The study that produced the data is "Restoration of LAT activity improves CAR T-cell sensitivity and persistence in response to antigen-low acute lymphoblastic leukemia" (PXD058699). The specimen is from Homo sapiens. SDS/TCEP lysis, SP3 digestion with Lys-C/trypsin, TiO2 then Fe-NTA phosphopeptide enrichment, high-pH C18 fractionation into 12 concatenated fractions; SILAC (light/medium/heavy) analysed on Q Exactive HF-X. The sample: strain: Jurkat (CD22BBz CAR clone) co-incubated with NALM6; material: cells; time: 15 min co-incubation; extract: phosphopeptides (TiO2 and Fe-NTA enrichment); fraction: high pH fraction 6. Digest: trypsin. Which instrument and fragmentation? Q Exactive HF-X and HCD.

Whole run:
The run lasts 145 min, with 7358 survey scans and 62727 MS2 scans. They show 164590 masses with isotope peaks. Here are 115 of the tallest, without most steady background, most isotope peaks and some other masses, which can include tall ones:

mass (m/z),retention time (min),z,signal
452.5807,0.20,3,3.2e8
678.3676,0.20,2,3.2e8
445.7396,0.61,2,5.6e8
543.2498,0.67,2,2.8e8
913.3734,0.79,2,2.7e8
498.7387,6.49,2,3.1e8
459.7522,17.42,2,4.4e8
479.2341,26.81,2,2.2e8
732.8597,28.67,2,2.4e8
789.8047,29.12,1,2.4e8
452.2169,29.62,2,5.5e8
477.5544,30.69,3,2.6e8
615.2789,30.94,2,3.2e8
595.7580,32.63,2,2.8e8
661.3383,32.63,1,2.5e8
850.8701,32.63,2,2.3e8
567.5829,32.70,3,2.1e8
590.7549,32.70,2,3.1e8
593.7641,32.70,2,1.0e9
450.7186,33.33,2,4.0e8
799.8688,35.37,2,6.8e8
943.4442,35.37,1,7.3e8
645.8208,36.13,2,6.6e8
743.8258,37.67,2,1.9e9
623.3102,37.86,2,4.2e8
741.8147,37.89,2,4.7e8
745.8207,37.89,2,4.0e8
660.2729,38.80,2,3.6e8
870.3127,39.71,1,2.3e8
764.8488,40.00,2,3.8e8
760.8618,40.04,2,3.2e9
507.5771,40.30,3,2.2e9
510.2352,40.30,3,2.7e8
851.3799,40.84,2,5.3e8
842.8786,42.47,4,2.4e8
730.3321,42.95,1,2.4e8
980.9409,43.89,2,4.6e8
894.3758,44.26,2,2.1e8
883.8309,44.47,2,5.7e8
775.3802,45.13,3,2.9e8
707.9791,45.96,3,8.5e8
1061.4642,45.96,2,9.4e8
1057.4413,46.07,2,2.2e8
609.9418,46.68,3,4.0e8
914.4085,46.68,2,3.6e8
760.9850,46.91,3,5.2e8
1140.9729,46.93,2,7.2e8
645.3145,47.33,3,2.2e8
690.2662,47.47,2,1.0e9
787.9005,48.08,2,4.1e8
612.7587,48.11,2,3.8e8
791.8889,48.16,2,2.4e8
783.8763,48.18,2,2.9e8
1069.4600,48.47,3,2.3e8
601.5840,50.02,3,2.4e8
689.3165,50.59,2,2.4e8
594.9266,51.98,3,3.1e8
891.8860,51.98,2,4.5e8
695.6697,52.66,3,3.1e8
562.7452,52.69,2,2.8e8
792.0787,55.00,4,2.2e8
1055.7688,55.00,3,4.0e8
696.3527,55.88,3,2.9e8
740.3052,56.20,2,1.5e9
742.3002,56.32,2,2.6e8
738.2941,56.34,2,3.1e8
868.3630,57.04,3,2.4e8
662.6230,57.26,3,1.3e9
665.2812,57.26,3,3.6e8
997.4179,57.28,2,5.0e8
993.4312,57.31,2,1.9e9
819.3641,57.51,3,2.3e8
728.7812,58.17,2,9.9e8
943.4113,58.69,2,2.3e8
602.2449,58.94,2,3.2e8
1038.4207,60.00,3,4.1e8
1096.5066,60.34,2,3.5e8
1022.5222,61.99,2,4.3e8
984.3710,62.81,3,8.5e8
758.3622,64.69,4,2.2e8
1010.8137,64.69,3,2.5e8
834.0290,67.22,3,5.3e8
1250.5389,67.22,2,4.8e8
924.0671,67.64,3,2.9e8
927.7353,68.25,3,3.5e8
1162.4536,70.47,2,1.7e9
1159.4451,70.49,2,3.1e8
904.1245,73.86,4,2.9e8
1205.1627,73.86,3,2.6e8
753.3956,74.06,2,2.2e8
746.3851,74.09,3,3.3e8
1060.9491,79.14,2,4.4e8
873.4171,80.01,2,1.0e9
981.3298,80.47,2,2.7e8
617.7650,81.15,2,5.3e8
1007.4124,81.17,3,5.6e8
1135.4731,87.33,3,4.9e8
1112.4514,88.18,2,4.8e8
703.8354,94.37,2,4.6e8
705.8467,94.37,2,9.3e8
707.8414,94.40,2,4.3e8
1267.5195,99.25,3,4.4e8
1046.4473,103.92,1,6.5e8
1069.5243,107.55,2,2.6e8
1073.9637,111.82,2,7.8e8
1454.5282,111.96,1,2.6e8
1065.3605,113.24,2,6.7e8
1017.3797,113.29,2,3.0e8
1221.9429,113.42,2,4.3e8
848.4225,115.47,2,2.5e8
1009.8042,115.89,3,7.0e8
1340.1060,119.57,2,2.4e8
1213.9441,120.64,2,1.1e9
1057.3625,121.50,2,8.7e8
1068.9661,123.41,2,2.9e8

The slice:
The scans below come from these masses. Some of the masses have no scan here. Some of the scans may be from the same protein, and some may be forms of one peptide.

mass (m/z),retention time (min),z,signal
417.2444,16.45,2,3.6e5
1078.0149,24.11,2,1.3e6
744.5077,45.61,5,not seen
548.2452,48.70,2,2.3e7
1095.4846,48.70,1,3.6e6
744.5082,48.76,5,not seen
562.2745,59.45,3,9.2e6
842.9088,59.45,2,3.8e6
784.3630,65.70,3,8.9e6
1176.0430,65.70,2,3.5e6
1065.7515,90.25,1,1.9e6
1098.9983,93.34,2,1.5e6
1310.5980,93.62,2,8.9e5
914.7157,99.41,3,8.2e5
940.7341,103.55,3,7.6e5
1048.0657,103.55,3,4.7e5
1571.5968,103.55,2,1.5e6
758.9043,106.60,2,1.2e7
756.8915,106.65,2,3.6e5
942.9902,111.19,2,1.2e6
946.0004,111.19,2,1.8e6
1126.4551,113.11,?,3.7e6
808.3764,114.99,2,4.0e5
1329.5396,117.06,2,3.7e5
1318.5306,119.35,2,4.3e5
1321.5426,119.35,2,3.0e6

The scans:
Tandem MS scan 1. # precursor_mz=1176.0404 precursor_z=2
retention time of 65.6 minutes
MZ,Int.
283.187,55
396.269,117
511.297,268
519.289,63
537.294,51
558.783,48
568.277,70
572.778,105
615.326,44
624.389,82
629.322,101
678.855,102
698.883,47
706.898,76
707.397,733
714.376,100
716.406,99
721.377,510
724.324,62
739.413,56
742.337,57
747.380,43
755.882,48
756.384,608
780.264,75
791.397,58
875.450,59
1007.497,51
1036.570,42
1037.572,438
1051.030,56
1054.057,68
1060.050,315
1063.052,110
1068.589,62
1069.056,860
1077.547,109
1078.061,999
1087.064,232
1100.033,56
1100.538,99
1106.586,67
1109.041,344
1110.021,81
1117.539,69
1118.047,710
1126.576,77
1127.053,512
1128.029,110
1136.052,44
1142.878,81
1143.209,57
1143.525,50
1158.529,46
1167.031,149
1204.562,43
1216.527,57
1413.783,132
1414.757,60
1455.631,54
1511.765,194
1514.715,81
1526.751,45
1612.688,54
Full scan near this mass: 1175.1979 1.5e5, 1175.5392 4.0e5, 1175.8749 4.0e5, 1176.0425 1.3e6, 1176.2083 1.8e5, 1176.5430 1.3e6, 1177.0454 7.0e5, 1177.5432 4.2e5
Proposed sequence: ELAGNTSS[+79.9663]PPLS[+79.9663]PGR[+6.0201]PSPMQR[+6.0201]
Assignment confidence: 0.90
Source protein: BCL11 transcription factor A (BCL11A, Q9H165)
Assigned peaks: 707.397 (y_13-H3PO4 2+), 756.384 (y_13 2+), 1127.053 (parent-H3PO4 2+), 721.377 (y_6), 1037.572 (y_9), 1511.765 (y_13), 1167.031 (parent-H2O 2+), 1413.783 (y_13-H3PO4), 568.277 (b_6-H2O), 1106.586 (y_10-H3PO4), 742.337 (b_8-H3PO4), 1216.527 (b_12-H3PO4), 1612.688 (b_15-H2O), 537.294 (y_4), 1204.562 (y_10), 747.380 (y_13-H2O 2+)

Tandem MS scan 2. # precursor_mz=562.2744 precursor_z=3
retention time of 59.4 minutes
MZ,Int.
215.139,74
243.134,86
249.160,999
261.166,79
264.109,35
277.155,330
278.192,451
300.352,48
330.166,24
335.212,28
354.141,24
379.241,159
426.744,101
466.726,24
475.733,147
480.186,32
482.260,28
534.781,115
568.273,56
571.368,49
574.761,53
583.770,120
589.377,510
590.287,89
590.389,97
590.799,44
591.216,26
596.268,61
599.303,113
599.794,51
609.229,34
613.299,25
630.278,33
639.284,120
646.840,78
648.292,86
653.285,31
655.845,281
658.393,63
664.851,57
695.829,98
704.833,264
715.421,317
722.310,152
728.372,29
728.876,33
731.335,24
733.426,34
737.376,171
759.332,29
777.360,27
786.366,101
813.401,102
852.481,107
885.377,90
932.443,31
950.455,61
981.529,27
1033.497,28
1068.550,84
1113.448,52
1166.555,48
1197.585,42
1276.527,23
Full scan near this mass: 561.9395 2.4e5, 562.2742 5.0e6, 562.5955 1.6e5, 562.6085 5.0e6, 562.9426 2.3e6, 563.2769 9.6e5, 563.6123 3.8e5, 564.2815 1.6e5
Proposed sequence: IYLESEHGS[+79.9663]PLTPR[+6.0201]
Assignment confidence: 0.99
Source protein: BCL11 transcription factor A (BCL11A, Q9H165)
Assigned peaks: 249.160 (a_2), 589.377 (y_5), 278.192 (y_2), 277.155 (b_2), 715.421 (y_7-H3PO4), 655.845 (y_12-H3PO4 2+), 704.833 (y_12 2+), 737.376 (y_13-H3PO4 2+), 379.241 (y_3), 475.733 (y_8 2+), 639.284 (y_11-H2O 2+), 583.770 (y_10 2+), 534.781 (y_10-H3PO4 2+), 599.303 (y_11-H3PO4 2+), 852.481 (y_8-H3PO4), 813.401 (y_7), 786.366 (y_13 2+), 426.744 (y_8-H3PO4 2+), 695.829 (y_12-H2O 2+), 243.134 (int(LE)), 648.292 (y_11 2+), 1068.550 (y_10-H3PO4), 261.166 (y_2-NH3), 215.139 (int(LT)), 658.393 (y_6-H3PO4), 950.455 (y_8), 574.761 (y_10-H2O 2+), 571.368 (y_5-H2O), 932.443 (y_8-H2O), 981.529 (y_9-H3PO4), 777.360 (y_13-H2O 2+), 466.726 (y_8-H2O 2+), 330.166 (int(LES)), 354.141 (int(SEH))

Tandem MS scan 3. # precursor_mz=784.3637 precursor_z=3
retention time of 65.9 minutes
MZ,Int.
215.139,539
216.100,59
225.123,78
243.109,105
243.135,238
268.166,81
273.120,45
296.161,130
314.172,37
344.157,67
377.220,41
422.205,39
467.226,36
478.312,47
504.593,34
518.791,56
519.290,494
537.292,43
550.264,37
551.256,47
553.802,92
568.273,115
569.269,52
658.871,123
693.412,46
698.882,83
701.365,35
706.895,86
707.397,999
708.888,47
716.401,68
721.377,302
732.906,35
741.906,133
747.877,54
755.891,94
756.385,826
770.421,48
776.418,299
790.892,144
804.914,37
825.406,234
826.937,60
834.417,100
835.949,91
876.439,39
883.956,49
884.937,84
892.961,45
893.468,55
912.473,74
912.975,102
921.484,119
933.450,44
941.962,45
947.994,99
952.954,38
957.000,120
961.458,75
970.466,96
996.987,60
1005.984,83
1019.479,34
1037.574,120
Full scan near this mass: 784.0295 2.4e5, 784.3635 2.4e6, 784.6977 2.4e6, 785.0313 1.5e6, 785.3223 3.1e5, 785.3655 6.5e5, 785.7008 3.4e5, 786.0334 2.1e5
The same neutral mass as scan 1, at another charge and at about the same time. The peaks in common include scan 1's y_4, y_6, y_9 and y_13 2+.
Proposed sequence: ELAGNTSS[+79.9663]PPLS[+79.9663]PGR[+6.0201]PSPMQR[+6.0201]
Assignment confidence: 0.98
Source protein: BCL11 transcription factor A (BCL11A, Q9H165)
Assigned peaks: 707.397 (y_13-H3PO4 2+), 756.385 (y_13 2+), 215.139 (a_2), 519.290 (y_9 2+), 721.377 (y_6), 243.135 (b_2), 790.892 (y_14-H3PO4 2+), 296.161 (b_3-H2O), 658.871 (y_12-H3PO4 2+), 1037.574 (y_9), 568.273 (b_6-H2O), 243.109 (int(AGN)), 834.417 (y_15-H3PO4 2+), 970.466 (y_18-H3PO4 2+), 553.802 (y_10-H3PO4 2+), 884.937 (y_16-H3PO4 2+), 1005.984 (y_19-H3PO4 2+), 225.123 (b_2-H2O), 344.157 (int(AGNT)), 216.100 (int(NT)), 747.877 (y_13-NH3 2+), 273.120 (int(GNT)), 941.962 (y_17-H3PO4 2+), 537.292 (y_4), 314.172 (b_3), 467.226 (b_5-H2O)

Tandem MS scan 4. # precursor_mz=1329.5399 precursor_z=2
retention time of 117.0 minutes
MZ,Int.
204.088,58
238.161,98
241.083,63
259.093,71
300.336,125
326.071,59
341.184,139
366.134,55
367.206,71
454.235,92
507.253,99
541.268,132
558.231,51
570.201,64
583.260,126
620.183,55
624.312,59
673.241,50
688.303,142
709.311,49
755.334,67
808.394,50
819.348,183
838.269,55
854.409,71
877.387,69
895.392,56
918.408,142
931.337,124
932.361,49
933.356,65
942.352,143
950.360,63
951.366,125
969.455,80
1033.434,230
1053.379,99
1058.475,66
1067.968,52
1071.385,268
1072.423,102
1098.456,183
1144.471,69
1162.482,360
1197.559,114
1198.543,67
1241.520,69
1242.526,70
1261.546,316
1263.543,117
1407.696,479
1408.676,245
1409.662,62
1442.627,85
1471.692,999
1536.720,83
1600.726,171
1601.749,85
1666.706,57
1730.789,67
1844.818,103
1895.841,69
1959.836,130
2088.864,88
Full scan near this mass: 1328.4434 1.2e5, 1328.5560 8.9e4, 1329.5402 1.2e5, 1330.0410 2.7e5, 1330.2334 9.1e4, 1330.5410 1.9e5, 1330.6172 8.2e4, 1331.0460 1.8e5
Proposed sequence: GTS[+79.9663]LMEDDEEPIVEDVMM[+15.9949]SSEGR[+6.0201]
Assignment confidence: 0.75
Also possible: GT[+79.9663]SLMEDDEEPIVEDVMM[+15.9949]SSEGR[+6.0201], 0.20
Source protein: Cohesin subunit SA-2 (STAG2, Q8N3U4)
Assigned peaks (best match): 1471.692 (y_13), 1407.696 (y_13-CH4SO), 1162.482 (y_10), 1261.546 (y_11), 1033.434 (y_9), 819.348 (y_7), 1600.726 (y_14), 688.303 (y_6), 918.408 (y_8), 341.184 (b_4-H3PO4), 541.268 (y_5), 1959.836 (y_17), 1197.559 (y_11-CH4SO), 1844.818 (y_16), 238.161 (y_2), 454.235 (y_4), 2088.864 (y_18), 367.206 (y_3), 854.409 (y_8-CH4SO), 259.093 (int(EE)), 1144.471 (y_10-H2O), 1895.841 (y_17-CH4SO), 570.201 (b_5), 241.083 (int(EE-H2O)), 326.071 (b_3)

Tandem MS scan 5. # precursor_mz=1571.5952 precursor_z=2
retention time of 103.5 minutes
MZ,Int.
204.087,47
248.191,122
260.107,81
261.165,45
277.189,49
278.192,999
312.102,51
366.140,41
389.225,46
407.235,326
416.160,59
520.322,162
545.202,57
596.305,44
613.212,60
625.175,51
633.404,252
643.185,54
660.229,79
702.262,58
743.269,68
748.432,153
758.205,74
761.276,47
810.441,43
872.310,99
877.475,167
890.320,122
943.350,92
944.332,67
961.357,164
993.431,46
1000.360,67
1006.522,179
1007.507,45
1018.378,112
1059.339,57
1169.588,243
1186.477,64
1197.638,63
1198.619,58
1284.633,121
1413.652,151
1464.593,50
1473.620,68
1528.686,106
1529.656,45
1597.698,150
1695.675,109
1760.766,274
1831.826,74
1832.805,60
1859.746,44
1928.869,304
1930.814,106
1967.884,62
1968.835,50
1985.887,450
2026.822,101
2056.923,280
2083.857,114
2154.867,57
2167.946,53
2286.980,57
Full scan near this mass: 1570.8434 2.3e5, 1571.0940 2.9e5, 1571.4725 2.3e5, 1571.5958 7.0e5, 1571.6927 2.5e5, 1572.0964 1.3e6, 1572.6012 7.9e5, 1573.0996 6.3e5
Proposed sequence: MQS[+79.9663]SEDTEAGPAYS[+79.9663]DEDYEEDIIEPR[+6.0201]
Assignment confidence: 0.60
Also possible: MQSS[+79.9663]EDTEAGPAYS[+79.9663]DEDYEEDIIEPR[+6.0201], 0.40
Source protein: C2 domain-containing protein 3 (C2CD3, Q4AC94)
Assigned peaks (best match): 278.192 (y_2), 1985.887 (y_17-H3PO4), 407.235 (y_3), 1928.869 (y_16-H3PO4), 2056.923 (y_18-H3PO4), 1760.766 (y_14-H3PO4), 633.404 (y_5), 1169.588 (y_9), 1006.522 (y_8), 877.475 (y_7), 961.357 (b_9-H3PO4), 520.322 (y_4), 748.432 (y_6), 1413.652 (y_11), 1597.698 (y_13-H3PO4), 890.320 (b_8-H3PO4), 2083.857 (y_17), 1018.378 (b_10-H3PO4), 1695.675 (y_13), 1528.686 (y_12), 2026.822 (y_16), 260.107 (b_2), 660.229 (b_6-H3PO4), 758.205 (b_6), 1831.826 (y_15-H3PO4), 1186.477 (b_12-H3PO4), 416.160 (b_4-H3PO4), 545.202 (b_5-H3PO4), 2154.867 (y_18), 1059.339 (b_9), 2286.980 (y_20-H3PO4), 643.185 (b_5), 625.175 (b_5-H2O), 761.276 (b_7-H3PO4), 389.225 (y_3-H2O), 993.431 (y_17-H3PO4 2+), 261.165 (y_2-NH3)

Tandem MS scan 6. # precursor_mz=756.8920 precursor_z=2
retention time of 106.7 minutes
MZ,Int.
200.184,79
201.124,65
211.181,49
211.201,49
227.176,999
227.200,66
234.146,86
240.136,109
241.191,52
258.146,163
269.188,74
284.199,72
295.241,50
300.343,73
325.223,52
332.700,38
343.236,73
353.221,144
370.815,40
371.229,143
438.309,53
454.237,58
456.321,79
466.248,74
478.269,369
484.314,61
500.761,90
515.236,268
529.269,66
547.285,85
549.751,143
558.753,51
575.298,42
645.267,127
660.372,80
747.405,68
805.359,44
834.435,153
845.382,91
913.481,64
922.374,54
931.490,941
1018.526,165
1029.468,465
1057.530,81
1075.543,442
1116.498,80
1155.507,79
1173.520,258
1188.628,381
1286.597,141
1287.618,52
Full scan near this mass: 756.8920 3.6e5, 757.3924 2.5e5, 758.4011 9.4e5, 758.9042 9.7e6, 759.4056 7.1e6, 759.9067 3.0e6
Proposed sequence: LLLGSPSSLS[+79.9663]PFSK
Assignment confidence: 0.99
Source protein: BCL11 transcription factor A (BCL11A, Q9H165)
Assigned peaks: 227.176 (b_2), 931.490 (y_9-H3PO4), 1029.468 (y_9), 1075.543 (y_11-H3PO4), 1188.628 (y_12-H3PO4), 478.269 (y_4), 515.236 (y_9 2+), 1173.520 (y_11), 1018.526 (y_10-H3PO4), 258.146 (int(LGS)), 834.435 (y_8-H3PO4), 371.229 (int(LLGS)), 549.751 (y_10-H2O 2+), 1286.597 (y_12), 645.267 (y_5), 240.136 (int(LGS-H2O)), 845.382 (y_7), 234.146 (y_2), 547.285 (y_5-H3PO4), 1116.498 (y_10), 660.372 (y_6-H3PO4), 1155.507 (y_11-H2O), 456.321 (a_5), 466.248 (y_9-H3PO4 2+), 284.199 (int(LLG)), 747.405 (y_7-H3PO4), 201.124 (int(SL)), 484.314 (b_5), 558.753 (y_10 2+)

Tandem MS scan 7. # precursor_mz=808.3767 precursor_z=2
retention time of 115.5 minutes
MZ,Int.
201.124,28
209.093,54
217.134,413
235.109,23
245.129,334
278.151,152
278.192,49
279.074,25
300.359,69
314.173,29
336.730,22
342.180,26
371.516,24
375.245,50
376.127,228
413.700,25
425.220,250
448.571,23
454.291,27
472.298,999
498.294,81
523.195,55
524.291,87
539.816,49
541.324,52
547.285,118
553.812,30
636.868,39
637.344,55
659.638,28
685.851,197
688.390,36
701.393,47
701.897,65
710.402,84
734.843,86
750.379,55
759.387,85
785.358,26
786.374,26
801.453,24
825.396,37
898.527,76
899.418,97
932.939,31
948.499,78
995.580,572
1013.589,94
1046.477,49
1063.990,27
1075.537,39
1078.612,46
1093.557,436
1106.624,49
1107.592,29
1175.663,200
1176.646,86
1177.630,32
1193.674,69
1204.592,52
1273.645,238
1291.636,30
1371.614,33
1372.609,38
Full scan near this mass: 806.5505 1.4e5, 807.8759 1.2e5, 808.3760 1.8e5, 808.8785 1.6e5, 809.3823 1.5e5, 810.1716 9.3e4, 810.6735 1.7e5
Proposed sequence: FPPT[+79.9663]PPLFS[+79.9663]PPPR[+6.0201]
Assignment confidence: 0.99
Source protein: BCL11 transcription factor A (BCL11A, Q9H165)
Assigned peaks: 472.298 (y_4), 995.580 (y_9-H3PO4), 1093.557 (y_9), 217.134 (a_2), 245.129 (b_2), 425.220 (b_4-H3PO4), 1273.645 (y_11-H3PO4), 376.127 (int(PPT[+79.9663])), 685.851 (y_12-H3PO4 2+), 547.285 (y_9 2+), 734.843 (y_12 2+), 759.387 (parent-H3PO4 2+), 498.294 (y_9-H3PO4 2+), 898.527 (y_8-H3PO4), 523.195 (b_4), 541.324 (y_5-H3PO4), 375.245 (y_3), 278.192 (y_2), 1046.477 (b_9-H3PO4), 1075.537 (y_9-H2O), 1372.609 (y_11 13C), 688.390 (y_6-H3PO4), 1371.614 (y_11), 454.291 (y_4-H2O), 786.374 (y_6), 342.180 (b_3), 279.074 (int(PT[+79.9663]))

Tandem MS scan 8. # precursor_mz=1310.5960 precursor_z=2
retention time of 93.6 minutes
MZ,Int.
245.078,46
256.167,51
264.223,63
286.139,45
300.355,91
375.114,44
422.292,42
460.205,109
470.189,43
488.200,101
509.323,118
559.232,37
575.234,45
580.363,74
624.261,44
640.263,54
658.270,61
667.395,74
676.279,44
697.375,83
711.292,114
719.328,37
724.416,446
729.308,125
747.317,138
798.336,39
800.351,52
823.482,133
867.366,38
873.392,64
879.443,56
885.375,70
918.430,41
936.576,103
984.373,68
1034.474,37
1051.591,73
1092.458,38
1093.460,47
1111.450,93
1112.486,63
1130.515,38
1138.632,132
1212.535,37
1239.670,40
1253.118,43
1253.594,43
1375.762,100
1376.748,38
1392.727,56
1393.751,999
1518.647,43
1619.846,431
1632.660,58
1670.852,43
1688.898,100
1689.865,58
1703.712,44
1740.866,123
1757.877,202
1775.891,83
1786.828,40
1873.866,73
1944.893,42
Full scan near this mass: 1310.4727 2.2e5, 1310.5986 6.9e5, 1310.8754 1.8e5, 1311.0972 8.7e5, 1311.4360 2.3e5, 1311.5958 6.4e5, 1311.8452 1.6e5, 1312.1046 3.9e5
Proposed sequence: SDDGLSTASS[+79.9663]PEPGTSDLVGSASSALK[+4.0251]
Assignment confidence: 0.90
Also possible: SDDGLSTAS[+79.9663]SPEPGTSDLVGSASSALK[+4.0251], 0.05
Source protein: BCL11 transcription factor A (BCL11A, Q9H165)
Assigned peaks (best match): 1393.751 (y_15), 724.416 (y_8), 1619.846 (y_17), 747.317 (b_8), 823.482 (y_9), 1138.632 (y_12), 729.308 (b_8-H2O), 509.323 (y_5), 460.205 (a_5), 936.576 (y_10), 488.200 (b_5), 1375.762 (y_15-H2O), 697.375 (y_15 2+), 1775.891 (y_19-H3PO4), 580.363 (y_6), 667.395 (y_7), 1051.591 (y_11), 1873.866 (y_19), 264.223 (y_2), 658.270 (b_7-H2O), 575.234 (b_6), 286.139 (int(DGL)), 375.114 (b_4), 676.279 (b_7), 470.189 (b_5-H2O), 422.292 (y_4), 1944.893 (y_20), 1239.670 (y_13), 1786.828 (y_18)

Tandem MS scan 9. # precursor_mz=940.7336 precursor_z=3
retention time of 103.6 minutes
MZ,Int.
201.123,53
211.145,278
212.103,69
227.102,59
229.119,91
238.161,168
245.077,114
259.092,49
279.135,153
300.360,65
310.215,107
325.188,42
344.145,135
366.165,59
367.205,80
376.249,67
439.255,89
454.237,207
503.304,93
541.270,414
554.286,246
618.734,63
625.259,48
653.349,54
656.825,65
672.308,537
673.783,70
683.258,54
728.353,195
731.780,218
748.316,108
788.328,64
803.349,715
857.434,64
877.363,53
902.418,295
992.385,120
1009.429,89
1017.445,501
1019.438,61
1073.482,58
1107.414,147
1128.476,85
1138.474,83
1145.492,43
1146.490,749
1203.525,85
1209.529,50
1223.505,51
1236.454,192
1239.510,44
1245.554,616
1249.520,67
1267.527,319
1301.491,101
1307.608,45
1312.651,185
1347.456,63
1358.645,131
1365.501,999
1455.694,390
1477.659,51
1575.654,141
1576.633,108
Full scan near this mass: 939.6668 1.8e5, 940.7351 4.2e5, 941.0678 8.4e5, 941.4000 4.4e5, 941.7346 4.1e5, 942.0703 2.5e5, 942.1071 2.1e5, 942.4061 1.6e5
Proposed sequence: R[+6.0201]GTS[+79.9663]LM[+15.9949]EDDEEPIVEDVMMSSEGR[+6.0201]
Assignment confidence: 0.70
Also possible: R[+6.0201]GT[+79.9663]SLM[+15.9949]EDDEEPIVEDVMMSSEGR[+6.0201], 0.30
Source protein: Cohesin subunit SA-2 (STAG2, Q8N3U4)
Assigned peaks (best match): 1365.501 (b_11), 1146.490 (y_10), 803.349 (y_7), 1245.554 (y_11), 672.308 (y_6), 1017.445 (y_9), 541.270 (y_5), 1455.694 (y_13), 1267.527 (b_11-H3PO4), 902.418 (y_8), 211.145 (int(PI)), 554.286 (int(PIVED)), 731.780 (b_12 2+), 454.237 (y_4), 728.353 (y_13 2+), 1236.454 (b_10), 238.161 (y_2), 1107.414 (b_9), 1575.654 (b_13), 344.145 (int(VED)), 1358.645 (y_12), 992.385 (b_8), 245.077 (int(ED)), 748.316 (b_6), 310.215 (int(PIV)), 503.304 (b_5-H3PO4), 229.119 (int(VE)), 1009.429 (b_17 2+), 439.255 (int(EPIV)), 1128.476 (y_10-H2O), 1138.474 (b_10-H3PO4), 367.205 (y_3), 788.328 (b_13 2+), 618.734 (b_10 2+), 227.102 (int(EP)), 683.258 (b_11 2+), 653.349 (int(PIVEDV)), 877.363 (b_7), 201.123 (int(VE-CO)), 1477.659 (b_13-H3PO4), 259.092 (int(EE))

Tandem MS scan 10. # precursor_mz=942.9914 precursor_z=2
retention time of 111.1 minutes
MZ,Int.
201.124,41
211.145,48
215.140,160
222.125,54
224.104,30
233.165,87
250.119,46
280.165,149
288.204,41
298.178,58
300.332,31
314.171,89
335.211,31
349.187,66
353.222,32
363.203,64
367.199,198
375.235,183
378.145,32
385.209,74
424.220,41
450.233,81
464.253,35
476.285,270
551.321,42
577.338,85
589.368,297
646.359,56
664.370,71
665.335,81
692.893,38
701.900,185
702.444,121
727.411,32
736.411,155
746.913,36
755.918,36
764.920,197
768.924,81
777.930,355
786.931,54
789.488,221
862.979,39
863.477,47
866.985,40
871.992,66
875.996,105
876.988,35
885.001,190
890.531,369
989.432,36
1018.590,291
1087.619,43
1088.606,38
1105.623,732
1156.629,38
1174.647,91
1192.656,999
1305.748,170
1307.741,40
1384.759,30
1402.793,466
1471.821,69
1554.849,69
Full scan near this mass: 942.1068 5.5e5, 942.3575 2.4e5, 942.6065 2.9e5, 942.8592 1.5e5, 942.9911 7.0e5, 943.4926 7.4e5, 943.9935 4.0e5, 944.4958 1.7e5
Proposed sequence: LTTS[+79.9663]PLSSQTSILTSLR
Assignment confidence: 0.85
Also possible: LTT[+79.9663]SPLSSQTSILTSLR, 0.10
Source protein: C2 domain-containing protein 3 (C2CD3, Q4AC94)
Assigned peaks (best match): 1192.656 (y_11), 1105.623 (y_10), 1402.793 (y_13), 890.531 (y_8), 589.368 (y_5), 1018.590 (y_9), 476.285 (y_4), 789.488 (y_7), 701.900 (y_13 2+), 375.235 (y_3), 1305.748 (y_12), 215.140 (b_2), 736.411 (y_14-H3PO4 2+), 1174.647 (y_11-H2O), 385.209 (b_4-H3PO4), 1471.821 (y_14-H3PO4), 298.178 (b_3-H2O), 786.931 (y_15-H3PO4 2+), 211.145 (int(PL)), 1087.619 (y_10-H2O), 201.124 (int(LS)), 288.204 (y_2), 1088.606 (y_10-NH3), 692.893 (y_13-H2O 2+), 378.145 (int(S[+79.9663]PL))

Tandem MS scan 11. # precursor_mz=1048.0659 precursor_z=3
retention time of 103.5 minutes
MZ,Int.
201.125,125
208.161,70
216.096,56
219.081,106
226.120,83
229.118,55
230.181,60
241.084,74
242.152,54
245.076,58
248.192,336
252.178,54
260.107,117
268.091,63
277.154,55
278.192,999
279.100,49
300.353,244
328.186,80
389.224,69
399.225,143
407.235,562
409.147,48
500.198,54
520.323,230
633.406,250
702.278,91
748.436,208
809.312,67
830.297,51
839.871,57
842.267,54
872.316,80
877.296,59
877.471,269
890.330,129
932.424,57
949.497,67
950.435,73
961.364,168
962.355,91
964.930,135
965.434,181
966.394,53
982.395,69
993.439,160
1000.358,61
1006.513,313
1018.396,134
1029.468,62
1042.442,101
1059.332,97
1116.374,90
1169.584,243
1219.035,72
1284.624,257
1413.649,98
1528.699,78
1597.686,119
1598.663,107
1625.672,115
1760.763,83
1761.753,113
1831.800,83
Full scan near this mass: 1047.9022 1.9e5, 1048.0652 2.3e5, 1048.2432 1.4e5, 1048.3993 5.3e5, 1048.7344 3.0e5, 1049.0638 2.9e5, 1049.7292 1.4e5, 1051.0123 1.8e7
Proposed sequence: MQS[+79.9663]SEDTEAGPAYS[+79.9663]DEDYEEDIIEPR[+6.0201]
Assignment confidence: 0.40
Also possible: MQSS[+79.9663]EDTEAGPAYS[+79.9663]DEDYEEDIIEPR[+6.0201], 0.40; MQSSEDT[+79.9663]EAGPAYS[+79.9663]DEDYEEDIIEPR[+6.0201], 0.20
Source protein: C2 domain-containing protein 3 (C2CD3, Q4AC94)
Assigned peaks (best match): 278.192 (y_2), 407.235 (y_3), 1006.513 (y_8), 877.471 (y_7), 1284.624 (y_10), 633.406 (y_5), 1169.584 (y_9), 520.323 (y_4), 748.436 (y_6), 965.434 (y_16-H3PO4 2+ 13C), 961.364 (b_9-H3PO4), 993.439 (y_17-H3PO4 2+), 964.930 (y_16-H3PO4 2+), 1018.396 (b_10-H3PO4), 890.330 (b_8-H3PO4), 201.125 (int(DI-CO)), 1597.686 (y_13-H3PO4), 260.107 (b_2), 1761.753 (y_14-H3PO4 13C), 1042.442 (y_17 2+), 1413.649 (y_11), 1059.332 (b_9), 1116.374 (b_10), 1760.763 (y_14-H3PO4), 226.120 (int(AGP)), 1831.800 (y_15-H3PO4), 1528.699 (y_12), 389.224 (y_3-H2O), 245.076 (int(ED)), 229.118 (int(DI)), 279.100 (int(DY))

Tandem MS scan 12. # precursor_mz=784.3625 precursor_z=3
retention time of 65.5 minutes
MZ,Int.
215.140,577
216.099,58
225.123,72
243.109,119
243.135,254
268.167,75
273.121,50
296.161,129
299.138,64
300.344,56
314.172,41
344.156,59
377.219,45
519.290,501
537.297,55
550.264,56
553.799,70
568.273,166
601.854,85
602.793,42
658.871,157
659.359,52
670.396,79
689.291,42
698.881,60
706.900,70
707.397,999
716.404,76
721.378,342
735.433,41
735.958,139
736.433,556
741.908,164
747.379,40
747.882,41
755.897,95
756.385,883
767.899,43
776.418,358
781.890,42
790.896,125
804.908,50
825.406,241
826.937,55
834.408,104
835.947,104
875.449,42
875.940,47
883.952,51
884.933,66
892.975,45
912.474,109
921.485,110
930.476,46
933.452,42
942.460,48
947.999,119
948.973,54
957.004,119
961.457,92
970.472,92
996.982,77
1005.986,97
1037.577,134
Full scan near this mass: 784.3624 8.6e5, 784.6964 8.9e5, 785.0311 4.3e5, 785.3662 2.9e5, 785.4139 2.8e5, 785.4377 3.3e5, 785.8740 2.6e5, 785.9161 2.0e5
Same neutral mass as scan 1, in a different charge state and at about the same time. The peaks in common include scan 1's y_4, y_6, y_9 and y_13 2+.
Proposed sequence: ELAGNTSS[+79.9663]PPLS[+79.9663]PGR[+6.0201]PSPMQR[+6.0201]
Assignment confidence: 0.98
Source protein: BCL11 transcription factor A (BCL11A, Q9H165)
Assigned peaks: 707.397 (y_13-H3PO4 2+), 756.385 (y_13 2+), 215.140 (a_2), 519.290 (y_9 2+), 721.378 (y_6), 243.135 (b_2), 568.273 (b_6-H2O), 658.871 (y_12-H3PO4 2+), 1037.577 (y_9), 296.161 (b_3-H2O), 790.896 (y_14-H3PO4 2+), 243.109 (int(AGN)), 834.408 (y_15-H3PO4 2+), 1005.986 (y_19-H3PO4 2+), 970.472 (y_18-H3PO4 2+), 225.123 (b_2-H2O), 553.799 (y_10-H3PO4 2+), 884.933 (y_16-H3PO4 2+), 344.156 (int(AGNT)), 216.099 (int(NT)), 537.297 (y_4), 273.121 (int(GNT)), 602.793 (y_10 2+), 314.172 (b_3), 747.882 (y_13-H2O 2+ 13C), 747.379 (y_13-H2O 2+)

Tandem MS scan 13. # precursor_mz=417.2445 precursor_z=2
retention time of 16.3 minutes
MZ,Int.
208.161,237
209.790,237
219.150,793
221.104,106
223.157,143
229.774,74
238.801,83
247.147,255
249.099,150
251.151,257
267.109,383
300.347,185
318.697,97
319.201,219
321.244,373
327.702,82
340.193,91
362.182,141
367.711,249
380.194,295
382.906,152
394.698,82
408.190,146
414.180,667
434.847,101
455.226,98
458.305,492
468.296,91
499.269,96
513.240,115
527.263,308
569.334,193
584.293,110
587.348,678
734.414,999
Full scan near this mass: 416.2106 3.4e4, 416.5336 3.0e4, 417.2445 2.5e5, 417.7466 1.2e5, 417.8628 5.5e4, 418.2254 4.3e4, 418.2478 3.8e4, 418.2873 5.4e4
Proposed sequence: VFEHIGK[+4.0251]
Assignment confidence: 0.99
Source protein: Catalase (CAT, P04040)
Assigned peaks: 734.414 (y_6), 219.150 (a_2), 587.348 (y_5), 414.180 (int(FEH)), 458.305 (y_4), 267.109 (int(EH)), 321.244 (y_3), 527.263 (int(FEHI)), 380.194 (int(EHI)), 251.151 (int(HI)), 247.147 (b_2), 367.711 (y_6 2+), 208.161 (y_2), 569.334 (y_5-H2O), 249.099 (int(EH-H2O)), 223.157 (int(HI-CO)), 362.182 (int(EHI-H2O))

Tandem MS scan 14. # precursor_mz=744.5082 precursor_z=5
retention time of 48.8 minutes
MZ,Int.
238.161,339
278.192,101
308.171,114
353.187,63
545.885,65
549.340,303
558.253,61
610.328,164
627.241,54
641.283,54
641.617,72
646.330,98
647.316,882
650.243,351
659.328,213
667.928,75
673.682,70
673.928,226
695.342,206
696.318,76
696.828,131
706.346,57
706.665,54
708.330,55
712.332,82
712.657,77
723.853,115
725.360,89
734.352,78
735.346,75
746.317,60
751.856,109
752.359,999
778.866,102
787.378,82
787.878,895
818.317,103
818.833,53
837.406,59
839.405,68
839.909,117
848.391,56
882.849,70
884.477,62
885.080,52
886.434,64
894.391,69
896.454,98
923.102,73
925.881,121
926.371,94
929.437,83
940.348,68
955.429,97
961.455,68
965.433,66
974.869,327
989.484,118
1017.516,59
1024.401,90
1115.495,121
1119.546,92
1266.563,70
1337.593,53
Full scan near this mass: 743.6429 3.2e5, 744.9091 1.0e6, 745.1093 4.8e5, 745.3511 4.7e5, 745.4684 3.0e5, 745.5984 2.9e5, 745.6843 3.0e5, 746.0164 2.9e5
Proposed sequence: GHLAEAEGHR[+6.0201]DT[+79.9663]C[+57.0215]DEDS[+79.9663]VAGESDR[+6.0201]IDDGTVNGR[+6.0201]
Assignment confidence: 0.65
Source protein: BCL11 transcription factor A (BCL11A, Q9H165), if the peptide is right
Assigned peaks: 238.161 (y_2), 974.869 (b_17-H3PO4 2+), 308.171 (b_3), 751.856 (y_14 2+), 818.317 (b_14 2+), 778.866 (y_15-NH3 2+), 1024.401 (b_18-H3PO4 2+), 787.378 (y_15 2+), 882.849 (b_15 2+), 940.348 (b_16 2+), 839.405 (y_8), 545.885 (b_14 3+), 706.346 (y_7-H2O), 708.330 (b_7), 627.241 (b_16 3+)

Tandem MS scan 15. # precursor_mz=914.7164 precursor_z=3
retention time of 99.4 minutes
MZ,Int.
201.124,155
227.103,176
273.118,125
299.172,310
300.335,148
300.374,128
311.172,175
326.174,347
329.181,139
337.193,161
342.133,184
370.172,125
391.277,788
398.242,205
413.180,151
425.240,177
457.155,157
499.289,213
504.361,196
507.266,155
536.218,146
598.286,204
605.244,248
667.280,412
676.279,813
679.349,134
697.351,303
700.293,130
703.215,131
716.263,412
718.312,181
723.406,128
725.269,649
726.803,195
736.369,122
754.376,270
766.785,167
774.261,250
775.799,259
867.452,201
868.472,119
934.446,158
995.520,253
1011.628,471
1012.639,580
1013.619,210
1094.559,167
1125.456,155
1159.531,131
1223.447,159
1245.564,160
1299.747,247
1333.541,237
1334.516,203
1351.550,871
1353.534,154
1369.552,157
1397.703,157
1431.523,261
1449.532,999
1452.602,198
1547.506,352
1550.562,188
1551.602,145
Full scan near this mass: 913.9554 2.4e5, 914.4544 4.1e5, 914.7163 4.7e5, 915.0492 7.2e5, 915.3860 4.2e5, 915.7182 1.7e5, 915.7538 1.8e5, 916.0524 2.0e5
Proposed sequence: ASNPVEVGIQVTPEDDDC[+57.0215]LS[+79.9663]TSS[+79.9663]R[+6.0201]
Assignment confidence: 0.70
Also possible: ASNPVEVGIQVTPEDDDC[+57.0215]LS[+79.9663]TS[+79.9663]SR[+6.0201], 0.20
Source protein: BCL11 transcription factor A (BCL11A, Q9H165)
Assigned peaks (best match): 1449.532 (y_12-H3PO4), 725.269 (y_12-H3PO4 2+), 1547.506 (y_12), 299.172 (int(GIQ)), 697.351 (b_7), 754.376 (b_8), 775.799 (y_13-H3PO4 2+), 995.520 (b_10), 774.261 (y_12 2+), 605.244 (y_5-H3PO4), 398.242 (int(VGIQ)), 598.286 (b_6), 867.452 (b_9), 1550.562 (y_13-H3PO4), 718.312 (y_6-H3PO4), 425.240 (int(PVEV)), 311.172 (int(NPV)), 337.193 (y_3-H3PO4), 1223.447 (y_10-H3PO4), 457.155 (int(PEDD)), 536.218 (y_4), 329.181 (int(QVT)), 679.349 (b_7-H2O), 703.215 (y_5), 370.172 (b_4), 273.118 (b_3), 736.369 (b_8-H2O)

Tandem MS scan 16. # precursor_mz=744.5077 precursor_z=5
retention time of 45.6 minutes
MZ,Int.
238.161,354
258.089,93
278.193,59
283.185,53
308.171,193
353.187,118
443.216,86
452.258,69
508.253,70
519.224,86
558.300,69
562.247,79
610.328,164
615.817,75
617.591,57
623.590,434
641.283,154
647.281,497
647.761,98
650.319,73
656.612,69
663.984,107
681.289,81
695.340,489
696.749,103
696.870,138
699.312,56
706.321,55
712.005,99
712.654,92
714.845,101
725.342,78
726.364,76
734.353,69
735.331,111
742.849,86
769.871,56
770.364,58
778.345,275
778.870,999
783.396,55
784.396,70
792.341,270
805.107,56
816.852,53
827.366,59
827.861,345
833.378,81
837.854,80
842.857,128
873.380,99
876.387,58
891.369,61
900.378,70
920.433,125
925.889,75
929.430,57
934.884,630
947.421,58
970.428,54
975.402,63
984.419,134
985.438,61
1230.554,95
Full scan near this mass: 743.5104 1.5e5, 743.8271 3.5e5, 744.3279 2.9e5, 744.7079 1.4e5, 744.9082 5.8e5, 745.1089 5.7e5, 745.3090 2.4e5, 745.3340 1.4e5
Proposed sequence: GHLAEAEGHR[+6.0201]DTC[+57.0215]DEDS[+79.9663]VAGESDR[+6.0201]IDDGT[+79.9663]VNGR[+6.0201]
Assignment confidence: 0.30
Also possible: GHLAEAEGHR[+6.0201]DTC[+57.0215]DEDS[+79.9663]VAGES[+79.9663]DR[+6.0201]IDDGTVNGR[+6.0201], 0.10
Source protein: BCL11 transcription factor A (BCL11A, Q9H165), if the peptide is right
Assigned peaks (best match): 934.884 (b_17-H3PO4 2+), 238.161 (y_2), 778.345 (b_14 2+), 308.171 (b_3), 984.419 (b_18-H3PO4 2+), 842.857 (b_15 2+), 519.224 (b_14 3+), 742.849 (y_14-H3PO4 2+), 562.247 (b_15 3+), 508.253 (b_5), 900.378 (b_16 2+), 891.369 (b_16-H2O 2+), 827.366 (y_15 2+)

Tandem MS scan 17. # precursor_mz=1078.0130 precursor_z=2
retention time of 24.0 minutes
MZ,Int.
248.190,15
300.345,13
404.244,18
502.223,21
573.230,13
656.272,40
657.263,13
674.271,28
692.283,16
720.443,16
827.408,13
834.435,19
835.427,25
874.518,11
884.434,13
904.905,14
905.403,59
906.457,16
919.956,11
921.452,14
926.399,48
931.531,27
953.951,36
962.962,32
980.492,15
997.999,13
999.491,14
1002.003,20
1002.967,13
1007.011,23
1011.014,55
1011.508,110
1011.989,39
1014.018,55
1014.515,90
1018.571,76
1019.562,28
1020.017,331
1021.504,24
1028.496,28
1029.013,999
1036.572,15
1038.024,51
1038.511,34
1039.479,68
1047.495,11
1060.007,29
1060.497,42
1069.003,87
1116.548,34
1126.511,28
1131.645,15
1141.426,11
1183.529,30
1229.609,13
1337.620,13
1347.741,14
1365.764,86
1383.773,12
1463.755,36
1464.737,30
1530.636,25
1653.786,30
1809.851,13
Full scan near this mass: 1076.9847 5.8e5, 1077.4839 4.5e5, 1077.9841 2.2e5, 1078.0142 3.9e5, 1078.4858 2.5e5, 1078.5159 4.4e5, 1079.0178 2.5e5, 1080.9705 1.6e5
Proposed sequence: SGTGSGGSTPHISGPGPGR[+6.0201]PSS[+79.9663]K[+4.0251]
Assignment confidence: 0.50
Also possible: SGTGSGGSTPHISGPGPGR[+6.0201]PS[+79.9663]SK[+4.0251], 0.40
Source protein: BCL11 transcription factor A (BCL11A, Q9H165)
Assigned peaks (best match): 1029.013 (parent-H3PO4 2+), 1011.508 (y_10-H2O), 1069.003 (parent-H2O 2+), 1365.764 (y_14-H3PO4), 1018.571 (y_11-H3PO4), 1039.479 (b_12), 926.399 (b_11), 953.951 (b_22-H3PO4 2+), 1463.755 (y_14), 1116.548 (y_11), 1183.529 (b_14), 1653.786 (b_19), 674.271 (b_9-H2O), 1126.511 (b_13), 931.531 (y_10-H3PO4), 502.223 (y_4), 834.435 (y_18-H3PO4 2+), 404.244 (y_4-H3PO4), 720.443 (y_7-H3PO4), 692.283 (b_9), 906.457 (y_20-H3PO4 2+), 1131.645 (y_12-H3PO4), 827.408 (b_19 2+), 573.230 (b_8-H2O), 1337.620 (b_16), 1229.609 (y_12), 874.518 (y_9-H3PO4)

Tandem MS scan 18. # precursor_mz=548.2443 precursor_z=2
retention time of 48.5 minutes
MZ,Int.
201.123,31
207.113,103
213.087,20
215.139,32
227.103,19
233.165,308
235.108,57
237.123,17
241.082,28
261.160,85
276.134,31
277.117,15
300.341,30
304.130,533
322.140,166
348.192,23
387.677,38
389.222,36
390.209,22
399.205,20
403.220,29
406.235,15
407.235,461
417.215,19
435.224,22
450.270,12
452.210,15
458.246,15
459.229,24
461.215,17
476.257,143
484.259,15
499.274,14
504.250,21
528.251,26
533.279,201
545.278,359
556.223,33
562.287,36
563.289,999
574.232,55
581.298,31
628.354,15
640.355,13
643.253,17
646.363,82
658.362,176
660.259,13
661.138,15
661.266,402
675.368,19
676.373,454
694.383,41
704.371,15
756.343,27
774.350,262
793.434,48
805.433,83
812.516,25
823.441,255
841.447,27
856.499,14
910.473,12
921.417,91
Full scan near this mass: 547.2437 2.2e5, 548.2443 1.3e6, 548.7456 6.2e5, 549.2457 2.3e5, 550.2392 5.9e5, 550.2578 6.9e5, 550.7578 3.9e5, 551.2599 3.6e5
Proposed sequence: SSFLSS[+79.9663]PER[+6.0201]
Assignment confidence: 0.99
Source protein: C2 domain-containing protein 3 (C2CD3, Q4AC94)
Assigned peaks: 563.289 (y_5-H3PO4), 304.130 (b_3-H2O), 407.235 (y_3), 676.373 (y_6-H3PO4), 661.266 (y_5), 233.165 (int(FL-CO)), 774.350 (y_6), 823.441 (y_7-H3PO4), 322.140 (b_3), 476.257 (y_4-H3PO4), 207.113 (int(SF-CO)), 921.417 (y_7), 261.160 (int(FL)), 235.108 (int(SF)), 574.232 (y_4), 387.677 (y_6 2+), 389.222 (y_3-H2O), 556.223 (y_4-H2O), 201.123 (int(LS)), 756.343 (y_6-H2O), 348.192 (int(SFL)), 390.209 (y_3-NH3), 435.224 (b_4), 504.250 (b_5-H2O), 417.215 (b_4-H2O), 227.103 (int(PE)), 643.253 (y_5-H2O), 461.215 (y_7 2+), 452.210 (y_7-H2O 2+), 910.473 (y_8-H3PO4)

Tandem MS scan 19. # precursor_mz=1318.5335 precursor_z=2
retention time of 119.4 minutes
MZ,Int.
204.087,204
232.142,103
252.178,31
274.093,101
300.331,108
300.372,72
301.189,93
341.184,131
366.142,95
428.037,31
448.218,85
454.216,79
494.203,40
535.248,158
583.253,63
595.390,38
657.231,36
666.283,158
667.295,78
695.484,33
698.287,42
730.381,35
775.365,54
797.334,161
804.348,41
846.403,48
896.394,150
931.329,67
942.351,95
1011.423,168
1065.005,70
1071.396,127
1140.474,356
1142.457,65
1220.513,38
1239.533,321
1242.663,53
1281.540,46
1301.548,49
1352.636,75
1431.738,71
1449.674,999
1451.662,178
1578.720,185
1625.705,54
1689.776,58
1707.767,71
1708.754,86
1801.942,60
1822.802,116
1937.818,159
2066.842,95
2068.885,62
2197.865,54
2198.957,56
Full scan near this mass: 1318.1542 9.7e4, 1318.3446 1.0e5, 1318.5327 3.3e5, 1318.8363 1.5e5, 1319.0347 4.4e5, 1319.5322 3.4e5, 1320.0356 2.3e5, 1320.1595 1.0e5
Proposed sequence: GTS[+79.9663]LMEDDEEPIVEDVMMSSEGR
Assignment confidence: 0.75
Also possible: GT[+79.9663]SLMEDDEEPIVEDVMMSSEGR, 0.20
Source protein: Cohesin subunit SA-2 (STAG2, Q8N3U4)
Assigned peaks (best match): 1449.674 (y_13), 1140.474 (y_10), 1239.533 (y_11), 1578.720 (y_14), 1011.423 (y_9), 797.334 (y_7), 1937.818 (y_17), 535.248 (y_5), 666.283 (y_6), 896.394 (y_8), 341.184 (b_4-H3PO4), 1822.802 (y_16), 232.142 (y_2), 2066.842 (y_18), 448.218 (y_4), 1352.636 (y_12), 1707.767 (y_15), 1689.776 (y_15-H2O), 2197.865 (y_19)

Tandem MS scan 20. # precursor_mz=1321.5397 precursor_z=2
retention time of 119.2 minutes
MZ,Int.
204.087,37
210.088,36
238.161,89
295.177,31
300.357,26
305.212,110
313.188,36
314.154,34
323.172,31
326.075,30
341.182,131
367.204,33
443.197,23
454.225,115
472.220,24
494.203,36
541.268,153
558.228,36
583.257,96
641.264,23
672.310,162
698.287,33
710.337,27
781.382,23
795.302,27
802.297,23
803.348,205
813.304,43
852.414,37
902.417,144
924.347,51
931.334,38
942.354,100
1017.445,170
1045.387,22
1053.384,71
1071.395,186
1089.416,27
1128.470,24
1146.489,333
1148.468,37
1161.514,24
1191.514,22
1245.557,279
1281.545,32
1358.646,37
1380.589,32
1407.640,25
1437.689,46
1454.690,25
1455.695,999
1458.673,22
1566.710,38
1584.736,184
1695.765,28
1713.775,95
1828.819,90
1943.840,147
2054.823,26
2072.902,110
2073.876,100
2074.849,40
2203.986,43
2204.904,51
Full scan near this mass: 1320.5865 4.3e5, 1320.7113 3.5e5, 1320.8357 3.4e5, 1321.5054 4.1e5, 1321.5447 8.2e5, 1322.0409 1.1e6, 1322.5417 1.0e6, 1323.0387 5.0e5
Proposed sequence: GTS[+79.9663]LMEDDEEPIVEDVMMSSEGR[+6.0201]
Assignment confidence: 0.75
Also possible: GT[+79.9663]SLMEDDEEPIVEDVMMSSEGR[+6.0201], 0.25
Source protein: Cohesin subunit SA-2 (STAG2, Q8N3U4)
Assigned peaks (best match): 1455.695 (y_13), 1146.489 (y_10), 1245.557 (y_11), 803.348 (y_7), 1584.736 (y_14), 1017.445 (y_9), 672.310 (y_6), 541.268 (y_5), 1943.840 (y_17), 902.417 (y_8), 341.182 (b_4-H3PO4), 1713.775 (y_15), 1828.819 (y_16), 238.161 (y_2), 1437.689 (y_13-H2O), 1358.646 (y_12), 367.204 (y_3), 326.075 (b_3), 1695.765 (y_15-H2O), 1089.416 (b_10-H3PO4), 1128.470 (y_10-H2O), 472.220 (b_5-H3PO4)

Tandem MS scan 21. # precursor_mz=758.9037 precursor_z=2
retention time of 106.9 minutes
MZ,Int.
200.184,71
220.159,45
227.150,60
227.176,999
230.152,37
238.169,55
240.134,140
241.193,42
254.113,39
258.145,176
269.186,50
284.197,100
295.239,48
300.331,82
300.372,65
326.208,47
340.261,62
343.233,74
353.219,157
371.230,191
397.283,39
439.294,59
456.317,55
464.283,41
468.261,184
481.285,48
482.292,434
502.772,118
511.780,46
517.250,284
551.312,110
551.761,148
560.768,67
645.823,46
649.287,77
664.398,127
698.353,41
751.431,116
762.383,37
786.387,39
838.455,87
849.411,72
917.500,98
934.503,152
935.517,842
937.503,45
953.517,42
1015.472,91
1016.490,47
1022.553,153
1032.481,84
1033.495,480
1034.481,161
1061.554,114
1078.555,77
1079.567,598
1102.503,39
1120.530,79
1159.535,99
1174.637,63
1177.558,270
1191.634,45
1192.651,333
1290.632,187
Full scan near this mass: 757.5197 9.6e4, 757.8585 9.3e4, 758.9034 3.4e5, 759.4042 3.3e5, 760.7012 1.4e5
Relative to scan 6, this peptide measures about 4.02 Da heavier. The peaks in common include that scan's b_2. Moved by the same mass: scan 6's y_2 to 238.169, y_4 to 482.292, y_5 to 649.287, y_7 to 849.411, y_9 to 1033.495.
Proposed sequence: LLLGSPSSLS[+79.9663]PFSK[+4.0251]
Assignment confidence: 0.99
Source protein: BCL11 transcription factor A (BCL11A, Q9H165)
Assigned peaks: 227.176 (b_2), 935.517 (y_9-H3PO4), 1079.567 (y_11-H3PO4), 1033.495 (y_9), 482.292 (y_4), 1192.651 (y_12-H3PO4), 517.250 (y_9 2+), 1177.558 (y_11), 371.230 (int(LLGS)), 1290.632 (y_12), 468.261 (y_9-H3PO4 2+), 258.145 (int(LGS)), 1022.553 (y_10-H3PO4), 551.761 (y_10-H2O 2+), 240.134 (int(LGS-H2O)), 664.398 (y_6-H3PO4), 751.431 (y_7-H3PO4), 551.312 (y_5-H3PO4), 284.197 (int(LLG)), 1159.535 (y_11-H2O), 1015.472 (y_9-H2O), 838.455 (y_8-H3PO4), 1120.530 (y_10), 649.287 (y_5), 849.411 (y_7), 560.768 (y_10 2+), 340.261 (b_3), 238.169 (y_2), 645.823 (y_12 2+), 511.780 (y_10-H3PO4 2+), 220.159 (y_2-H2O), 464.283 (y_4-H2O), 1102.503 (y_10-H2O), 397.283 (b_4), 762.383 (y_6)

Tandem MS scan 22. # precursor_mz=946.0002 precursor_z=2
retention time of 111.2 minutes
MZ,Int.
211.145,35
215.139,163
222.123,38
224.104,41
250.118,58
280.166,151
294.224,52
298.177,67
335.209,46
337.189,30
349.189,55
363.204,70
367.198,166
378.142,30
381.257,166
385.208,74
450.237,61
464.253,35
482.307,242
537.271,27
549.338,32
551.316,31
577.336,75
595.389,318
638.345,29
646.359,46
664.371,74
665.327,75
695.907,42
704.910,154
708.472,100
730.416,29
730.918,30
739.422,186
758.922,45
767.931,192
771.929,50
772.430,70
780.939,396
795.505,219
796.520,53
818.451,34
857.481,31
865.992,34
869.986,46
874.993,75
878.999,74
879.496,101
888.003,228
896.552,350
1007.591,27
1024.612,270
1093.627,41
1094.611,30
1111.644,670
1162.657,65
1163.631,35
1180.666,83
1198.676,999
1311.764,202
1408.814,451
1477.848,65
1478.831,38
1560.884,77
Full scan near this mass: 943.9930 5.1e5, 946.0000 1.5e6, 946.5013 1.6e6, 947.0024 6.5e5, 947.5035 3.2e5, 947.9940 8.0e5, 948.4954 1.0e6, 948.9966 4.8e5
Against scan 10, this peptide measures about 6.02 Da heavier. Shared peaks include scan 10's b_2. Moved by the same mass: scan 10's y_2 to 294.224, y_3 to 381.257, y_4 to 482.307, y_5 to 595.389, y_7 to 795.505.
Proposed sequence: LTTS[+79.9663]PLSSQTSILTSLR[+6.0201]
Assignment confidence: 0.65
Also possible: LTT[+79.9663]SPLSSQTSILTSLR[+6.0201], 0.30
Source protein: C2 domain-containing protein 3 (C2CD3, Q4AC94)
Assigned peaks (best match): 1198.676 (y_11), 1111.644 (y_10), 1408.814 (y_13), 896.552 (y_8), 595.389 (y_5), 1024.612 (y_9), 482.307 (y_4), 795.505 (y_7), 1311.764 (y_12), 739.422 (y_14-H3PO4 2+), 381.257 (y_3), 215.139 (b_2), 704.910 (y_13 2+), 708.472 (y_6), 1180.666 (y_11-H2O), 385.208 (b_4-H3PO4), 298.177 (b_3-H2O), 1477.848 (y_14-H3PO4), 294.224 (y_2), 695.907 (y_13-H2O 2+), 1093.627 (y_10-H2O), 211.145 (int(PL)), 378.142 (int(S[+79.9663]PL)), 1094.611 (y_10-NH3), 1007.591 (y_9-NH3)

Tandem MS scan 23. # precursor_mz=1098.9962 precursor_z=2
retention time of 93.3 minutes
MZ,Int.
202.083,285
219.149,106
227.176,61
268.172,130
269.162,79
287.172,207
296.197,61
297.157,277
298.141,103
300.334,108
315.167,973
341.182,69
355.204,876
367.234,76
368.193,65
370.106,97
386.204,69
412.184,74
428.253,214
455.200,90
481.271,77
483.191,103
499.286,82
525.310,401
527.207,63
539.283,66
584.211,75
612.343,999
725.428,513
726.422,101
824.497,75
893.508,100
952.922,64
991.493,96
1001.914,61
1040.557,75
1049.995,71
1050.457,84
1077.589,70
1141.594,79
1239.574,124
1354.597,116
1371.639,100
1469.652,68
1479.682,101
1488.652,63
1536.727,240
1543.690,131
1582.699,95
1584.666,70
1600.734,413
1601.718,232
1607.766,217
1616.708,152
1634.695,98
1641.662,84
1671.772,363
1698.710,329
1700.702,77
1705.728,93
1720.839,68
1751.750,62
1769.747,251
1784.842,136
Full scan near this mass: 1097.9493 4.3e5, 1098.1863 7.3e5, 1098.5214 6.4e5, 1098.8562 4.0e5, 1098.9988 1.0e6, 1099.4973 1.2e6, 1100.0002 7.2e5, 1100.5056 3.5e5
Proposed sequence: NSLLAGGDDDTM[+15.9949]S[+79.9663]VISGISSR[+6.0201]
Assignment confidence: 0.99
Source protein: Cohesin subunit SA-2 (STAG2, Q8N3U4)
Assigned peaks: 612.343 (y_6), 315.167 (b_3), 355.204 (y_3), 725.428 (y_7), 1600.734 (y_16-H3PO4), 525.310 (y_5), 1671.772 (y_17-H3PO4), 1698.710 (y_16), 202.083 (b_2), 297.157 (b_3-H2O), 1769.747 (y_17), 428.253 (b_4), 287.172 (a_3), 1784.842 (y_18-H3PO4), 1543.690 (y_15-H3PO4), 268.172 (y_2), 1239.574 (y_11), 1354.597 (y_12), 298.141 (b_3-NH3), 1371.639 (y_13-H3PO4), 893.508 (y_9-H3PO4), 1634.695 (y_16-CH4SO), 991.493 (y_9), 1641.662 (y_15), 499.286 (b_5), 1141.594 (y_11-H3PO4), 481.271 (b_5-H2O), 824.497 (y_8), 1040.557 (y_10-H3PO4), 1049.995 (parent-H3PO4 2+), 1584.666 (y_14), 1469.652 (y_13), 539.283 (b_6-NH3), 1751.750 (y_17-H2O), 227.176 (int(LL))

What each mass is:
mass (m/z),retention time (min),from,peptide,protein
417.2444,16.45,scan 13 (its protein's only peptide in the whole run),VFEHIGK[+4.0251],CAT (rests on one peptide)
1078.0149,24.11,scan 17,SGTGSGGSTPHISGPGPGR[+6.0201]PSS[+79.9663]K[+4.0251] (site uncertain),BCL11A
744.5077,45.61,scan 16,GHLAEAEGHR[+6.0201]DTC[+57.0215]DEDS[+79.9663]VAGESDR[+6.0201]IDDGT[+79.9663]VNGR[+6.0201] (only a guess),"BCL11A, if the peptide is right"
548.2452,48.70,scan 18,SSFLSS[+79.9663]PER[+6.0201],C2CD3
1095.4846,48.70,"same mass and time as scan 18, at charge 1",SSFLSS[+79.9663]PER[+6.0201],C2CD3
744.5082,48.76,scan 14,GHLAEAEGHR[+6.0201]DT[+79.9663]C[+57.0215]DEDS[+79.9663]VAGESDR[+6.0201]IDDGTVNGR[+6.0201] (uncertain),"BCL11A, if the peptide is right"
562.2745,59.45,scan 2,IYLESEHGS[+79.9663]PLTPR[+6.0201],BCL11A
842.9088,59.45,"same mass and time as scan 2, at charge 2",IYLESEHGS[+79.9663]PLTPR[+6.0201],BCL11A
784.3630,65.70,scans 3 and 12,ELAGNTSS[+79.9663]PPLS[+79.9663]PGR[+6.0201]PSPMQR[+6.0201],BCL11A
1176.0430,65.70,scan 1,ELAGNTSS[+79.9663]PPLS[+79.9663]PGR[+6.0201]PSPMQR[+6.0201],BCL11A
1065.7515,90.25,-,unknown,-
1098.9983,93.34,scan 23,NSLLAGGDDDTM[+15.9949]S[+79.9663]VISGISSR[+6.0201],STAG2
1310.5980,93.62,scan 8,SDDGLSTASS[+79.9663]PEPGTSDLVGSASSALK[+4.0251] (site uncertain),BCL11A
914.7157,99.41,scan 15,ASNPVEVGIQVTPEDDDC[+57.0215]LS[+79.9663]TSS[+79.9663]R[+6.0201] (site uncertain),BCL11A
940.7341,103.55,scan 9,R[+6.0201]GTS[+79.9663]LM[+15.9949]EDDEEPIVEDVMMSSEGR[+6.0201] (site uncertain),STAG2
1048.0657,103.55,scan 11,MQS[+79.9663]SEDTEAGPAYS[+79.9663]DEDYEEDIIEPR[+6.0201] (site uncertain),C2CD3
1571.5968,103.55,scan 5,MQS[+79.9663]SEDTEAGPAYS[+79.9663]DEDYEEDIIEPR[+6.0201] (site uncertain),C2CD3
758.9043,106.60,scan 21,LLLGSPSSLS[+79.9663]PFSK[+4.0251],BCL11A
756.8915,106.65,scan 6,LLLGSPSSLS[+79.9663]PFSK,BCL11A
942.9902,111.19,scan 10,LTTS[+79.9663]PLSSQTSILTSLR (site uncertain),C2CD3
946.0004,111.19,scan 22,LTTS[+79.9663]PLSSQTSILTSLR[+6.0201] (site uncertain),C2CD3
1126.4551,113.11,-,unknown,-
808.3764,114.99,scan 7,FPPT[+79.9663]PPLFS[+79.9663]PPPR[+6.0201],BCL11A
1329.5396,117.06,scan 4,GTS[+79.9663]LMEDDEEPIVEDVMM[+15.9949]SSEGR[+6.0201] (site uncertain),STAG2
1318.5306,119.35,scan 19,GTS[+79.9663]LMEDDEEPIVEDVMMSSEGR (site uncertain),STAG2
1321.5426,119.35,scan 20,GTS[+79.9663]LMEDDEEPIVEDVMMSSEGR[+6.0201] (site uncertain),STAG2

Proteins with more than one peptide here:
- Scans 1, 2, 3, 6, 7, 8, 12, 15, 17 and 21: 7 peptides of BCL11 transcription factor A (BCL11A, Q9H165). These scans cover residues 95-118, 197-210, 259-271, 321-341, 438-464, 621-634 and 714-736 of its 835 residues. Scans 14 and 16 may belong here too.
- Scans 4, 9, 19, 20 and 23: 3 peptides of Cohesin subunit SA-2 (STAG2, Q8N3U4). These scans cover residues 1046-1066 and 1158-1181 of its 1231 residues.
- Scans 5, 10, 11, 18 and 22: 3 peptides of C2 domain-containing protein 3 (C2CD3, Q4AC94). These scans cover residues 1871-1887, 2047-2072 and 2127-2135 of its 2353 residues.